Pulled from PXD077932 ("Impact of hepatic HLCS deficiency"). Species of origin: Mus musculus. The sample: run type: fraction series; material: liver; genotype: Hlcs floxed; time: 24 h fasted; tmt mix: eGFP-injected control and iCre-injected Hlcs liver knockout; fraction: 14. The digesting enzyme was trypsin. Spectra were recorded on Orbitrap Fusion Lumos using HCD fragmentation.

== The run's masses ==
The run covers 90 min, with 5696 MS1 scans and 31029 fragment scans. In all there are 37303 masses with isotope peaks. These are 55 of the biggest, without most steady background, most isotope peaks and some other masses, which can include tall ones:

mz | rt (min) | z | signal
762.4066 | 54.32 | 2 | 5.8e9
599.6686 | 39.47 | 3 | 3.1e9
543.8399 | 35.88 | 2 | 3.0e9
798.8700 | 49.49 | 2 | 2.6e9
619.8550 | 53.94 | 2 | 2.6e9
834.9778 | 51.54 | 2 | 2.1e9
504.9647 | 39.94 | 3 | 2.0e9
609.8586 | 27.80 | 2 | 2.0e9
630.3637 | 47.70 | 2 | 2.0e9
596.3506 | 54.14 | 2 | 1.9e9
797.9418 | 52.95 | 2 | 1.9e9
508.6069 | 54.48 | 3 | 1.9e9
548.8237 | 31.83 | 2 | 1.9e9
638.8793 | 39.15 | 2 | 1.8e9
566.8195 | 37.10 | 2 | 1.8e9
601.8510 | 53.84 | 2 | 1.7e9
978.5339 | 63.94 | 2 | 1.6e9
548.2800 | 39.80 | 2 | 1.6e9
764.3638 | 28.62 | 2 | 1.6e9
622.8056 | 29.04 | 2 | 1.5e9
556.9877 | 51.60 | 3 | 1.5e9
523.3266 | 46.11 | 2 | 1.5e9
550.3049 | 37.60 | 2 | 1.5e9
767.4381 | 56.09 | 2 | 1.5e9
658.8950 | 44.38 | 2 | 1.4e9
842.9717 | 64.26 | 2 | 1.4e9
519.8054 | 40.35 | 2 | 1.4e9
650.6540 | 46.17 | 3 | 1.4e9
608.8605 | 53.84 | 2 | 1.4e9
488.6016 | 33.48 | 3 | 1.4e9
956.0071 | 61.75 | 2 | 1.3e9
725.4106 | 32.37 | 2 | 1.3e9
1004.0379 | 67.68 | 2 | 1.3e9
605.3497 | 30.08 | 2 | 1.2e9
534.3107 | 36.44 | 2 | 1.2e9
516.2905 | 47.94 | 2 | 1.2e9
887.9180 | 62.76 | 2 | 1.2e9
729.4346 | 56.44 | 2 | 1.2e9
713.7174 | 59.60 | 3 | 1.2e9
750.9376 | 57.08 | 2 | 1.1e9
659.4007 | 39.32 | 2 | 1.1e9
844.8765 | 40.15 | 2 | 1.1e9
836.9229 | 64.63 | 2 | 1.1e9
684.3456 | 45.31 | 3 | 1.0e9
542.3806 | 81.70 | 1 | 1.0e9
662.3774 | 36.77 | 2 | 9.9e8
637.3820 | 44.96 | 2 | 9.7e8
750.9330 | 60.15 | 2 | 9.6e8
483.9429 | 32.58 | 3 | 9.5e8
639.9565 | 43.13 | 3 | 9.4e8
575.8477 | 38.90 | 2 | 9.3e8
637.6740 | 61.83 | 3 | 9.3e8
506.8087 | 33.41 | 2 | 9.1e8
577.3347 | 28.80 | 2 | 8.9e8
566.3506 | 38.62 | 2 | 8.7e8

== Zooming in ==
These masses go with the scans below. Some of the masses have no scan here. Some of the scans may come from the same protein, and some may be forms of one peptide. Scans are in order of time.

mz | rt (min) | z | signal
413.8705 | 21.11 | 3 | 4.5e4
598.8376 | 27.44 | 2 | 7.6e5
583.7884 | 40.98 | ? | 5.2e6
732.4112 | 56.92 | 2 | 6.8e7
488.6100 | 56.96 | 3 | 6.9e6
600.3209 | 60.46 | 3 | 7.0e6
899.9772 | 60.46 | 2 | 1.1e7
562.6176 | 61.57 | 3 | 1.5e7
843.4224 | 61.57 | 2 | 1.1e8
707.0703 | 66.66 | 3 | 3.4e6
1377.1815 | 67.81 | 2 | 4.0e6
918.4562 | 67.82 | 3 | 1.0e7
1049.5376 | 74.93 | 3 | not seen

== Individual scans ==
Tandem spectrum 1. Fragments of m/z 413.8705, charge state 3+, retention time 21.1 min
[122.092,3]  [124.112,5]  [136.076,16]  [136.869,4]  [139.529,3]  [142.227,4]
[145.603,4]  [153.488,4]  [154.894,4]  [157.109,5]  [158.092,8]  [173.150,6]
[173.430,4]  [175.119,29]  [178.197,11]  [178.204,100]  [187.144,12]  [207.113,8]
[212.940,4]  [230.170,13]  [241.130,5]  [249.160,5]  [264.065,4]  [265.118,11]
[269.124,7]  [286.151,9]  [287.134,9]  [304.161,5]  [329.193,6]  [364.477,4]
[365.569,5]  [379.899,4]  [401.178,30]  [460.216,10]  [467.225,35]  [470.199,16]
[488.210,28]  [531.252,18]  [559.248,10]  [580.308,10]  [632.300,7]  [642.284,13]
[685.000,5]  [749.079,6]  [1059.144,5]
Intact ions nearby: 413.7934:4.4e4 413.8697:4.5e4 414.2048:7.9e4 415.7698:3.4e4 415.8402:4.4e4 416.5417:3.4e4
Putative peptide: REDSATLYER - high
Protein: Dimethylglycine dehydrogenase, mitochondrial (Dmgdh, Q9DBT9)
Ions assigned: immonium Y = 136.076 | y1-H2O+ = 157.109 | y1-NH3+ = 158.092 | y1+ = 175.119 | b2-NH3+ = 269.124 | b2+ = 286.151 | y2-NH3+ = 287.134 | y2+ = 304.161 | b3+ = 401.178 | b8-NH3++ = 460.216 | y3+ = 467.225 | b4-H2O+ = 470.199 | b4+ = 488.210 | a5+ = 531.252 | b5+ = 559.248 | y4+ = 580.308 | b6-H2O+ = 642.284

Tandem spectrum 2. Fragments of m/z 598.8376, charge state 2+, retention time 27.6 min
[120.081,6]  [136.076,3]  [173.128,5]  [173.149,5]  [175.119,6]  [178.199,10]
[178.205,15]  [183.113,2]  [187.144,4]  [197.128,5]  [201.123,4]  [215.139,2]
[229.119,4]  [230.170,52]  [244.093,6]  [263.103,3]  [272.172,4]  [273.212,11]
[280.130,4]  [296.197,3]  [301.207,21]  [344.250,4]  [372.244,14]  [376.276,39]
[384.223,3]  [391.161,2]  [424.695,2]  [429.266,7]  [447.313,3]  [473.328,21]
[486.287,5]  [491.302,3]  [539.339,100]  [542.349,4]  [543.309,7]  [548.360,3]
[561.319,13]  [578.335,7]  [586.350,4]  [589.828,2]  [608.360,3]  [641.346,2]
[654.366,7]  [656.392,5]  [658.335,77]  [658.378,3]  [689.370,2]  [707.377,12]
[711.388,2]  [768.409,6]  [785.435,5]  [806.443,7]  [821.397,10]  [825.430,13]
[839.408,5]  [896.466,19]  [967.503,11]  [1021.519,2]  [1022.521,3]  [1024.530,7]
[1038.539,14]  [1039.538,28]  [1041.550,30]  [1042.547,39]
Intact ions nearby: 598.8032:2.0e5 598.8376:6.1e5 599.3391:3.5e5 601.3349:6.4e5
Putative peptide: [TMT6plex]-AAGGGN[Deamidated]YK[TMT6plex] - high
Protein: ATP-dependent RNA helicase DDX1 (Ddx1, Q91VR5)
Ions assigned: immonium Y = 136.076 | intact tag = 230.170 | a1+ = 273.212 | b1+ = 301.207 | a2+ = 344.250 | b2+ = 372.244 | y1+ = 376.276 | b3+ = 429.266 | b4+ = 486.287 | y2+ = 539.339 | b5+ = 543.309 | precursor-H2O++ = 589.828 | y3+ = 654.366 | b6+ = 658.335 | y4+ = 711.388 | y5+ = 768.409 | b7+ = 821.397 | y6+ = 825.430 | y7+ = 896.466

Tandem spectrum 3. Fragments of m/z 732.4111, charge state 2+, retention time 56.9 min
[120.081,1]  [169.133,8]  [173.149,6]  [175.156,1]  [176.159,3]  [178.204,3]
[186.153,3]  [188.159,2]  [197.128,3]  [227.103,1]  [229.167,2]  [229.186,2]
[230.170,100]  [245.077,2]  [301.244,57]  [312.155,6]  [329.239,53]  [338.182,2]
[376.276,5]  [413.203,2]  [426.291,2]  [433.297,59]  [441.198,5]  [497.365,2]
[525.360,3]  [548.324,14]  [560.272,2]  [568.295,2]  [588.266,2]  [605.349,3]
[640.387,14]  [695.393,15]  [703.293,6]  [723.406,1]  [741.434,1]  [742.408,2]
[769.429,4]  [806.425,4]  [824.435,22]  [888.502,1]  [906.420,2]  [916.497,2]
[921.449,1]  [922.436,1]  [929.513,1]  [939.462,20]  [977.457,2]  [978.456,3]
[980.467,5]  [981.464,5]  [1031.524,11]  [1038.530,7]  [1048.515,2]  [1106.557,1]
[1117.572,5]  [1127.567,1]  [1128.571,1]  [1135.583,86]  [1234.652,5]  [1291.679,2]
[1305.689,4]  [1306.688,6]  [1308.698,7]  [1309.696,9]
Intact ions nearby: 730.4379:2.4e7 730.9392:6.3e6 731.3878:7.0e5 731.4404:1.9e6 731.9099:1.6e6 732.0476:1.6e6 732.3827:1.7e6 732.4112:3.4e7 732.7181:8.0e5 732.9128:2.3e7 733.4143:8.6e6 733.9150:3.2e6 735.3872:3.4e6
Putative peptide: [TMT6plex]-VPVDEFDGK[TMT6plex] - high
Protein: ATP-dependent RNA helicase DDX1 (Ddx1, Q91VR5)
Ions assigned: immonium F = 120.081 | int. PV-CO = 169.133 | int. PV = 197.128 | intact tag = 230.170 | int. DE = 245.077 | a1+ = 301.244 | int. PVD = 312.155 | b1+ = 329.239 | y1+ = 376.276 | b2+ = 426.291 | y2+ = 433.297 | int. PVDE = 441.198 | a3+ = 497.365 | b3+ = 525.360 | y3+ = 548.324 | y8++ = 568.295 | int. PVDEF = 588.266 | b4+ = 640.387 | y4+ = 695.393 | int. PVDEFD = 703.293 | precursor-H2O++ = 723.406 | a5+ = 741.434 | b5+ = 769.429 | y5-H2O+ = 806.425 | y5+ = 824.435 | a6+ = 888.502 | b6+ = 916.497 | y6-H2O+ = 921.449 | y6-NH3+ = 922.436 | y6+ = 939.462 | b7+ = 1031.524 | y7+ = 1038.530 | y8-H2O+ = 1117.572 | y8+ = 1135.583

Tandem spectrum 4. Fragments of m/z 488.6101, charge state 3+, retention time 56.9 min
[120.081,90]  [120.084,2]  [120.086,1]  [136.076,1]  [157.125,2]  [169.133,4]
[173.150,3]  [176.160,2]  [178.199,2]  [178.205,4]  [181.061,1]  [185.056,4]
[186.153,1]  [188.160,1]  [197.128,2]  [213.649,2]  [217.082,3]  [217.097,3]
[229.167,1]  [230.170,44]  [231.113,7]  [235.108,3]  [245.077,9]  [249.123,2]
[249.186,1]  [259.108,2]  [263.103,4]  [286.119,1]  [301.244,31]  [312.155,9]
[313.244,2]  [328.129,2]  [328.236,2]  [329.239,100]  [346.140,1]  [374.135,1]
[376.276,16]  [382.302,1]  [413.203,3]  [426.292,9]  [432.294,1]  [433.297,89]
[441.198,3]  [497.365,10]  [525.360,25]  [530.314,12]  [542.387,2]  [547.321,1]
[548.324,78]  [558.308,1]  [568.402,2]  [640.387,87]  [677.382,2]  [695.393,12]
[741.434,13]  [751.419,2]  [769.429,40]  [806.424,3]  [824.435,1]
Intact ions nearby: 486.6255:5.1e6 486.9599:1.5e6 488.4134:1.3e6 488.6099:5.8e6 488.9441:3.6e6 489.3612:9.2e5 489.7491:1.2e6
Same neutral mass as scan 3, in a different charge state and at about the same time. The peaks in common include that scan's b3+, b4+, b5+, y1+, y2+, y3+, y4+ and y5+.
Putative peptide: [TMT6plex]-VPVDEFDGK[TMT6plex] - high
Protein: ATP-dependent RNA helicase DDX1 (Ddx1, Q91VR5)
Ions assigned: immonium F = 120.081 | int. PV-CO = 169.133 | int. PV = 197.128 | int. DE-CO = 217.082 | intact tag = 230.170 | int. FD-CO = 235.108 | int. DE = 245.077 | int. FD = 263.103 | a1+ = 301.244 | int. PVD = 312.155 | b1+ = 329.239 | y1+ = 376.276 | b2+ = 426.292 | y2+ = 433.297 | int. PVDE = 441.198 | a3+ = 497.365 | b3+ = 525.360 | y3-H2O+ = 530.314 | y3+ = 548.324 | b4+ = 640.387 | y4-H2O+ = 677.382 | y4+ = 695.393 | a5+ = 741.434 | b5-H2O+ = 751.419 | b5+ = 769.429 | y5-H2O+ = 806.424 | y5+ = 824.435

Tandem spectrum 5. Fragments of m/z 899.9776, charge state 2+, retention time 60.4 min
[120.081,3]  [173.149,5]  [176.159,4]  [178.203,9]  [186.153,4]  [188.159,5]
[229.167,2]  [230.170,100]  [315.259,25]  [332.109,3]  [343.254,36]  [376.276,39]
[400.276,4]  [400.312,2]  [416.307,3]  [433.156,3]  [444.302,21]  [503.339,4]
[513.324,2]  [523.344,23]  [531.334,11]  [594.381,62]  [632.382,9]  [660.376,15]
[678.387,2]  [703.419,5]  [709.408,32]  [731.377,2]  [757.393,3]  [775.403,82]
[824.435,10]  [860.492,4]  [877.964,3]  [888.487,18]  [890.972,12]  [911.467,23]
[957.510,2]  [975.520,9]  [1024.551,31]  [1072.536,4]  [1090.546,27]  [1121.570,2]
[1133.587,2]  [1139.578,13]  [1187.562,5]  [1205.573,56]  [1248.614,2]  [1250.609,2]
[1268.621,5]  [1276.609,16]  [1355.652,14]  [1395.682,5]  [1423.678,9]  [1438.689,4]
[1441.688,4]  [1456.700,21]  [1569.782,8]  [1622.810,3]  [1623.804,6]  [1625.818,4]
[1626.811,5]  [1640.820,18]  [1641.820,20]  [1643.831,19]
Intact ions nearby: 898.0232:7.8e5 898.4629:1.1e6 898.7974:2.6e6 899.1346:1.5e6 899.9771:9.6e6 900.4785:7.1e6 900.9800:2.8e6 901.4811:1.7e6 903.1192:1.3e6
Putative peptide: [TMT6plex]-LTSEDLSDDAFK[TMT6plex] - high
Protein: Dimethylglycine dehydrogenase, mitochondrial (Dmgdh, Q9DBT9)
Ions assigned: immonium F = 120.081 | intact tag = 230.170 | a1+ = 315.259 | int. SED = 332.109 | b1+ = 343.254 | y1+ = 376.276 | a2+ = 416.307 | int. TSED = 433.156 | b2+ = 444.302 | a3+ = 503.339 | b3-H2O+ = 513.324 | y2+ = 523.344 | b3+ = 531.334 | y3+ = 594.381 | a4+ = 632.382 | b4+ = 660.376 | y4+ = 709.408 | b5-H2O+ = 757.393 | b5+ = 775.403 | y5+ = 824.435 | a6+ = 860.492 | b6+ = 888.487 | precursor-H2O++ = 890.972 | y6+ = 911.467 | b7-H2O+ = 957.510 | b7+ = 975.520 | y7+ = 1024.551 | b8-H2O+ = 1072.536 | b8+ = 1090.546 | y8-H2O+ = 1121.570 | y8+ = 1139.578 | b9-H2O+ = 1187.562 | b9+ = 1205.573 | a10+ = 1248.614 | y9-H2O+ = 1250.609 | y9+ = 1268.621 | b10+ = 1276.609 | y10+ = 1355.652 | a11+ = 1395.682 | b11+ = 1423.678 | y11-H2O+ = 1438.689 | y11+ = 1456.700

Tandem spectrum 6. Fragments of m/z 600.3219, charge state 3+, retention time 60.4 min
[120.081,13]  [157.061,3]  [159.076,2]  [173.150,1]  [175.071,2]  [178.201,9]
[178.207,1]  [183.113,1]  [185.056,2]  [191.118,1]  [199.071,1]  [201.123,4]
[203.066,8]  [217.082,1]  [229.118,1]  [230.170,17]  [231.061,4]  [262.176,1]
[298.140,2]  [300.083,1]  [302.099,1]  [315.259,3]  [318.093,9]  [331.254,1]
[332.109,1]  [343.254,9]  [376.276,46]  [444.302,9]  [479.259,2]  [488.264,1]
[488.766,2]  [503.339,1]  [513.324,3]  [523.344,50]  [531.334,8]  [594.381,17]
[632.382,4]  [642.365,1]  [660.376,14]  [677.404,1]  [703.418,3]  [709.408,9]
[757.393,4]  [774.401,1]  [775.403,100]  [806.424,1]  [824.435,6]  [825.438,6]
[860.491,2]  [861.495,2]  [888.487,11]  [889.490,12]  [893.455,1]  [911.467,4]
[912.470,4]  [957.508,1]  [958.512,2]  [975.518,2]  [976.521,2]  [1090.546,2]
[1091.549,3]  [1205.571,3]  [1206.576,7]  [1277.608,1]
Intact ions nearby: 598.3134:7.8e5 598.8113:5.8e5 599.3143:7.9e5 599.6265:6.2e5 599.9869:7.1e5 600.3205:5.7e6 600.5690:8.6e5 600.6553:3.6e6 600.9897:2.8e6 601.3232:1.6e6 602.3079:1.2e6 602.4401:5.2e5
The same neutral mass as scan 5, in a different charge state and at about the same time. Recurring here: scan 5's b8+, b9+, y1+, y2+, y3+, y4+, y5+ and y6+.
Putative peptide: [TMT6plex]-LTSEDLSDDAFK[TMT6plex] - high
Protein: Dimethylglycine dehydrogenase, mitochondrial (Dmgdh, Q9DBT9)
Ions assigned: immonium F = 120.081 | int. SD-CO = 175.071 | int. LS-H2O = 183.113 | int. SD-H2O = 185.056 | int. SE-H2O = 199.071 | int. LS = 201.123 | int. SD = 203.066 | int. SE = 217.082 | int. DL = 229.118 | intact tag = 230.170 | int. DD = 231.061 | y2++ = 262.176 | int. SDD-H2O = 300.083 | int. DDA = 302.099 | a1+ = 315.259 | int. SDD = 318.093 | int. SED = 332.109 | b1+ = 343.254 | y1+ = 376.276 | b2+ = 444.302 | a3+ = 503.339 | b3-H2O+ = 513.324 | y2+ = 523.344 | b3+ = 531.334 | y3+ = 594.381 | a4+ = 632.382 | b4-H2O+ = 642.365 | b4+ = 660.376 | y4+ = 709.408 | b5-H2O+ = 757.393 | b5+ = 775.403 | y5-H2O+ = 806.424 | y5+ = 824.435 | a6+ = 860.491 | b6+ = 888.487 | b6+ isotope = 889.490 | y6-H2O+ = 893.455 | y6+ = 911.467 | y6+ isotope = 912.470 | b7-H2O+ = 957.508 | b7+ = 975.518 | b8+ = 1090.546 | b8+ isotope = 1091.549 | b9+ = 1205.571

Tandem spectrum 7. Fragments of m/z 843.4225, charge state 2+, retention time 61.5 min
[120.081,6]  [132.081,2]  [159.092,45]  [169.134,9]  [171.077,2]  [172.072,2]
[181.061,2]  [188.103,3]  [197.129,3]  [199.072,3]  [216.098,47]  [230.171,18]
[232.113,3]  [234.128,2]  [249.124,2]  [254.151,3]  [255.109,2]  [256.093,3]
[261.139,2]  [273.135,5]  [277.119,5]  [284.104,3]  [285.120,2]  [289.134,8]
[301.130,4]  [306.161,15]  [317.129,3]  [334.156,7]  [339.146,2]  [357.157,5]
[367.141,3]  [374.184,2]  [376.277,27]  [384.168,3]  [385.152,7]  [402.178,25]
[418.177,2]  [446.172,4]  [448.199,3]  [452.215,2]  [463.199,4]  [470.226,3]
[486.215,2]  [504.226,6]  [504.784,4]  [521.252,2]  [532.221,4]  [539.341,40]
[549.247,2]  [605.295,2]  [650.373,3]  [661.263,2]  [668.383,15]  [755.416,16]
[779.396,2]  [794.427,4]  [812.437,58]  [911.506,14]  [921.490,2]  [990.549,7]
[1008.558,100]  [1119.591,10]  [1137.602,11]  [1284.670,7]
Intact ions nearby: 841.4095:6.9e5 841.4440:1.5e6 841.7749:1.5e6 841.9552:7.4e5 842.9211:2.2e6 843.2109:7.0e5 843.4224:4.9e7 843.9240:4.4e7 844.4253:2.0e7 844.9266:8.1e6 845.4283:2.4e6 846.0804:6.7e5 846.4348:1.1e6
Putative peptide: TNWFEPVGSEYK[TMT6plex] - high
Protein: Dimethylglycine dehydrogenase, mitochondrial (Dmgdh, Q9DBT9)
Ions assigned: immonium F = 120.081 | immonium W = 159.092 | int. PV-CO = 169.134 | a2+ = 188.103 | int. PV = 197.129 | b2-NH3+ = 199.072 | b2+ = 216.098 | intact tag = 230.171 | int. FE-CO = 249.124 | int. PVG = 254.151 | int. NW-CO = 273.135 | int. FE = 277.119 | int. NW = 301.130 | int. WF-CO = 306.161 | int. WF = 334.156 | a3+ = 374.184 | y1+ = 376.277 | b3-H2O+ = 384.168 | b3-NH3+ = 385.152 | b3+ = 402.178 | int. NWF = 448.199 | int. WFE = 463.199 | int. PVGSE = 470.226 | y7++ = 504.784 | a4+ = 521.252 | b4-NH3+ = 532.221 | y2+ = 539.341 | b4+ = 549.247 | y3-H2O+ = 650.373 | b5-NH3+ = 661.263 | y3+ = 668.383 | y4+ = 755.416 | y5-H2O+ = 794.427 | y5+ = 812.437 | y6+ = 911.506 | y7-H2O+ = 990.549 | y7+ = 1008.558 | y8-H2O+ = 1119.591 | y8+ = 1137.602 | y9+ = 1284.670

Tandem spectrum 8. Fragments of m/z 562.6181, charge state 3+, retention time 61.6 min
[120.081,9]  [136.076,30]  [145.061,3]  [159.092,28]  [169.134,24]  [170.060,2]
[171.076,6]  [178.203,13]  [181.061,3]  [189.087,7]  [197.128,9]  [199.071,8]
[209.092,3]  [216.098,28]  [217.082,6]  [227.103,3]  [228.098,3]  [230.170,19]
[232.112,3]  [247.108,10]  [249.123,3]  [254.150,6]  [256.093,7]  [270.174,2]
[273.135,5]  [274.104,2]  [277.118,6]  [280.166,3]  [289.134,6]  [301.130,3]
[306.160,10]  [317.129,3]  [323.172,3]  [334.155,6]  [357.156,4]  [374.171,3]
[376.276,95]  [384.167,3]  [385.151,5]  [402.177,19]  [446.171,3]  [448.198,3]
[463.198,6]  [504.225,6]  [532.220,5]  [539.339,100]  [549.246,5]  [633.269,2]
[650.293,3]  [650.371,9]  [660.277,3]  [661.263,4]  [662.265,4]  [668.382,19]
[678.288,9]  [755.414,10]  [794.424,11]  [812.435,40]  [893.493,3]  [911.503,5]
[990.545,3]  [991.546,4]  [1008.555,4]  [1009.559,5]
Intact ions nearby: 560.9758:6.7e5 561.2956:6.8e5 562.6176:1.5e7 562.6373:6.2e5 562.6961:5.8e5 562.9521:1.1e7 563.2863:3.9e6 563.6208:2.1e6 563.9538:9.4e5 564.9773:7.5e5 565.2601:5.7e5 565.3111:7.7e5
The same neutral mass as scan 7, in a different charge state and at about the same time. The peaks in common include that scan's b4+, y1+, y2+, y3+, y4+, y5+, y6+ and y7+.
Putative peptide: TNWFEPVGSEYK[TMT6plex] - high
Protein: Dimethylglycine dehydrogenase, mitochondrial (Dmgdh, Q9DBT9)
Ions assigned: immonium F = 120.081 | immonium Y = 136.076 | int. GS = 145.061 | immonium W = 159.092 | int. PV-CO = 169.134 | int. SE-CO = 189.087 | int. PV = 197.128 | b2-NH3+ = 199.071 | int. EP-H2O = 209.092 | b2+ = 216.098 | int. SE = 217.082 | int. EP = 227.103 | intact tag = 230.170 | int. FE-CO = 249.123 | int. PVG = 254.150 | int. GSE-H2O = 256.093 | y2++ = 270.174 | int. NW-CO = 273.135 | int. GSE = 274.104 | int. FE = 277.118 | int. NW = 301.130 | int. WF-CO = 306.160 | int. WF = 334.155 | int. FEP = 374.171 | y1+ = 376.276 | b3-H2O+ = 384.167 | b3-NH3+ = 385.151 | b3+ = 402.177 | int. NWF = 448.198 | int. WFE = 463.198 | b4-NH3+ = 532.220 | y2+ = 539.339 | b4+ = 549.246 | a5+ = 650.293 | y3-H2O+ = 650.371 | b5-H2O+ = 660.277 | b5-NH3+ = 661.263 | y3+ = 668.382 | b5+ = 678.288 | y4+ = 755.414 | y5-H2O+ = 794.424 | y5+ = 812.435 | y6-H2O+ = 893.493 | y6+ = 911.503 | y7-H2O+ = 990.545 | y7-H2O+ isotope = 991.546 | y7+ = 1008.555

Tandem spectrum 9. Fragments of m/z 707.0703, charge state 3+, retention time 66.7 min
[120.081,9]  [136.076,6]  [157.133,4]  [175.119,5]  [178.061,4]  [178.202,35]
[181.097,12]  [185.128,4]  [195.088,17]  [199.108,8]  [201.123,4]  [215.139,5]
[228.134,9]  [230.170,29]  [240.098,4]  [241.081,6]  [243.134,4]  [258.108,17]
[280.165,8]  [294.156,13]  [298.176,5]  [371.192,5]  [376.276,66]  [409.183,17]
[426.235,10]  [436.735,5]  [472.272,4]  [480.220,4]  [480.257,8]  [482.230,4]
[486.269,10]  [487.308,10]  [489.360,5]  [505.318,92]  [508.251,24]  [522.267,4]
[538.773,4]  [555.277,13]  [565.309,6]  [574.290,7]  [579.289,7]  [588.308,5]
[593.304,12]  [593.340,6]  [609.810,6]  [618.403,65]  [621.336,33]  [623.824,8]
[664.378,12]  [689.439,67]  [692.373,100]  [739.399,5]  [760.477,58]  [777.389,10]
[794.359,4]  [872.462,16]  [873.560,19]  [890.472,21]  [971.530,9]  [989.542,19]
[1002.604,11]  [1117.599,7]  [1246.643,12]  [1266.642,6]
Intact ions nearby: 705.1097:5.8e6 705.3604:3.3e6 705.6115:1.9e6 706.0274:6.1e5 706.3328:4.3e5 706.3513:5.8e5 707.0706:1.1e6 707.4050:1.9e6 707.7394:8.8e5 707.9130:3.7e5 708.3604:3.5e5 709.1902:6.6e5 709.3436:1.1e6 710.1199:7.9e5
Putative peptide: GHVDVLAPTVQELAALEK[TMT6plex] - high
Protein: ATP-dependent RNA helicase DDX1 (Ddx1, Q91VR5)
Ions assigned: int. LA-CO = 157.133 | int. PT-H2O = 181.097 | int. LA = 185.128 | b2+ = 195.088 | int. PT = 199.108 | int. TV = 201.123 | int. EL-CO = 215.139 | int. VQ = 228.134 | intact tag = 230.170 | int. QE-H2O = 240.098 | int. EL = 243.134 | int. QE = 258.108 | int. PTV-H2O = 280.165 | b3+ = 294.156 | int. PTV = 298.176 | int. QEL = 371.192 | y1+ = 376.276 | b4+ = 409.183 | int. PTVQ = 426.235 | b9-H2O++ = 436.735 | a5+ = 480.257 | b10-H2O++ = 486.269 | y2-H2O+ = 487.308 | y2+ = 505.318 | b5+ = 508.251 | int. PTVQE = 555.277 | a6+ = 593.340 | y3+ = 618.403 | b6+ = 621.336 | b12++ = 623.824 | a7+ = 664.378 | y4+ = 689.439 | b7+ = 692.373 | y5+ = 760.477 | b17++ = 872.462 | y6+ = 873.560 | b9+ = 890.472 | b10-H2O+ = 971.530 | b10+ = 989.542 | y7+ = 1002.604 | b11+ = 1117.599 | b12+ = 1246.643

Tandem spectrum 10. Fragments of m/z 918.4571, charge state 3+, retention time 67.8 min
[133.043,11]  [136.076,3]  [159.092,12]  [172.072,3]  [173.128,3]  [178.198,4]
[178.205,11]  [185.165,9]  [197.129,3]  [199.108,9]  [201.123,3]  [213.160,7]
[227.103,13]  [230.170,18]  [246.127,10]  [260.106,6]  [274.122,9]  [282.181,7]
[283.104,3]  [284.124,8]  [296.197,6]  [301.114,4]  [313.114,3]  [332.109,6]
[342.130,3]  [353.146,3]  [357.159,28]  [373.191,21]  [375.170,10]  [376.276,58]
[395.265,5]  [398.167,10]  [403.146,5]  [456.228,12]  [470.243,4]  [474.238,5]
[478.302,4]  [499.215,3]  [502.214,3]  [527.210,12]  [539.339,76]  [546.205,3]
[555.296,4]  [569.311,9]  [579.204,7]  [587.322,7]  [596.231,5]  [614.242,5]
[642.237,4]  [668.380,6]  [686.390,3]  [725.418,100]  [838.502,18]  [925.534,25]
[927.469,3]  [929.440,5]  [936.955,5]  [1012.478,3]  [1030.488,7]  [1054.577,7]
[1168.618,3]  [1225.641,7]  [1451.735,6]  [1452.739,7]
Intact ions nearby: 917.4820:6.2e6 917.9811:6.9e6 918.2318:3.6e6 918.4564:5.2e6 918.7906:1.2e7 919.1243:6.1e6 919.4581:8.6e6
Putative peptide: LVC[Carbamidomethyl]LTVATDDVDPEGNESIWYK[TMT6plex] - fairly high
Protein: Dimethylglycine dehydrogenase, mitochondrial (Dmgdh, Q9DBT9)
Ions assigned: immonium C(cam) = 133.043 | immonium Y = 136.076 | immonium W = 159.092 | int. GN = 172.072 | int. TV-CO = 173.128 | a2+ = 185.165 | int. PE-CO = 199.108 | int. TV = 201.123 | b2+ = 213.160 | int. PE = 227.103 | intact tag = 230.170 | int. C[Carbamidomethyl]L-CO = 246.127 | int. VC[Carbamidomethyl] = 260.106 | int. C[Carbamidomethyl]L = 274.122 | int. EGN-H2O = 283.104 | int. PEG = 284.124 | int. EGN = 301.114 | int. TDD = 332.109 | int. DPE = 342.130 | int. C[Carbamidomethyl]LT-H2O = 357.159 | b3+ = 373.191 | int. C[Carbamidomethyl]LT = 375.170 | y1+ = 376.276 | int. PEGN = 398.167 | int. ATDD = 403.146 | int. VC[Carbamidomethyl]LT = 474.238 | int. PEGNE = 527.210 | y2+ = 539.339 | b5-H2O+ = 569.311 | b5+ = 587.322 | int. PEGNES = 614.242 | b6-H2O+ = 668.380 | b6+ = 686.390 | y3+ = 725.418 | y4+ = 838.502 | y5+ = 925.534 | y6+ = 1054.577 | y7+ = 1168.618 | y8+ = 1225.641 | y10+ = 1451.735 | y10+ isotope = 1452.739

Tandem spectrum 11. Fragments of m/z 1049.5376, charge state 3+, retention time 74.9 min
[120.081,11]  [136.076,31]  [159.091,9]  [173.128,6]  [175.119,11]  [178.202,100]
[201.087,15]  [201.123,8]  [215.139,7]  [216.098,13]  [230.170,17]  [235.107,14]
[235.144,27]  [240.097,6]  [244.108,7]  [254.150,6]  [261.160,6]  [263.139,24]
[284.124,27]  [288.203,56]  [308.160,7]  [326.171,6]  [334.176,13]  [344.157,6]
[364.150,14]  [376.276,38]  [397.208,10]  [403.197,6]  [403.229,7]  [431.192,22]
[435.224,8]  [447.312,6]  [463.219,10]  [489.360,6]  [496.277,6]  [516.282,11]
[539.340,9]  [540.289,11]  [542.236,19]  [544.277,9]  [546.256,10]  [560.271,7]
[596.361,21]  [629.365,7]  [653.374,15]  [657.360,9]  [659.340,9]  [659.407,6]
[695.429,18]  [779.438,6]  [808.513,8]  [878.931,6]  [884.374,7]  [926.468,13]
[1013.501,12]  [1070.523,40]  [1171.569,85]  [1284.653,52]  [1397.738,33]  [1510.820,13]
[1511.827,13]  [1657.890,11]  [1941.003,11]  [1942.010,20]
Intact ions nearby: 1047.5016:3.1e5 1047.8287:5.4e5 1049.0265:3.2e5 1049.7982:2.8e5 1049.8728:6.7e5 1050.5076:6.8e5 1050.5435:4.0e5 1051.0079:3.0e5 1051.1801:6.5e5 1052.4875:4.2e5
Putative peptide: VYAELTVSQQSPGEFLLITGSGSELHDLR - high
Protein: Dimethylglycine dehydrogenase, mitochondrial (Dmgdh, Q9DBT9)
Ions assigned: immonium F = 120.081 | immonium Y = 136.076 | int. TV-CO = 173.128 | y1+ = 175.119 | int. AE = 201.087 | int. TV = 201.123 | int. LT = 215.139 | int. SQ = 216.098 | int. YA = 235.107 | a2+ = 235.144 | int. FL = 261.160 | b2+ = 263.139 | int. PGE = 284.124 | y2+ = 288.203 | b3+ = 334.176 | int. SQQ = 344.157 | int. YAE = 364.150 | y3+ = 403.229 | int. PGEF = 431.192 | y7++ = 435.224 | b4+ = 463.219 | y4+ = 540.289 | int. PGEFL = 544.277 | y5+ = 653.374 | int. PGEFLL = 657.360 | b6-H2O+ = 659.340 | y8+ = 926.468 | y9+ = 1013.501 | y10+ = 1070.523 | y11+ = 1171.569 | y12+ = 1284.653 | y13+ = 1397.738 | y14+ = 1510.820 | y14+ isotope = 1511.827 | y15+ = 1657.890 | y18+ = 1941.003 | y18+ isotope = 1942.010

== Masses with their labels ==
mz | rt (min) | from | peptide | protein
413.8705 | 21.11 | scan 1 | REDSATLYER | Dmgdh
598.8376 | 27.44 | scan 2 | [TMT6plex]-AAGGGN[Deamidated]YK[TMT6plex] | Ddx1
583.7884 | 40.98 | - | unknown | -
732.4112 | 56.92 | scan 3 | [TMT6plex]-VPVDEFDGK[TMT6plex] | Ddx1
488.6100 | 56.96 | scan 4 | [TMT6plex]-VPVDEFDGK[TMT6plex] | Ddx1
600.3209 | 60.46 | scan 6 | [TMT6plex]-LTSEDLSDDAFK[TMT6plex] | Dmgdh
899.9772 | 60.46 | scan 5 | [TMT6plex]-LTSEDLSDDAFK[TMT6plex] | Dmgdh
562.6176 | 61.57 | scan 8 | TNWFEPVGSEYK[TMT6plex] | Dmgdh
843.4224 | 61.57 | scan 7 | TNWFEPVGSEYK[TMT6plex] | Dmgdh
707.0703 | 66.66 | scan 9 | GHVDVLAPTVQELAALEK[TMT6plex] | Ddx1
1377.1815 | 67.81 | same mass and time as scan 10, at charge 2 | LVC[Carbamidomethyl]LTVATDDVDPEGNESIWYK[TMT6plex] | Dmgdh
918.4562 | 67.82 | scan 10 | LVC[Carbamidomethyl]LTVATDDVDPEGNESIWYK[TMT6plex] | Dmgdh
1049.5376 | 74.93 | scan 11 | VYAELTVSQQSPGEFLLITGSGSELHDLR | Dmgdh

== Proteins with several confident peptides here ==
- Scans 1, 5, 6, 7, 8, 10 and 11: 5 peptides of Dimethylglycine dehydrogenase, mitochondrial (Dmgdh, Q9DBT9). These scans cover residues 505-516, 570-598, 637-648, 681-690 and 765-786 of its 869 residues.
- Scans 2, 3, 4 and 9: 3 peptides of ATP-dependent RNA helicase DDX1 (Ddx1, Q91VR5). These scans cover residues 679-687 and 695-720 of its 740 residues.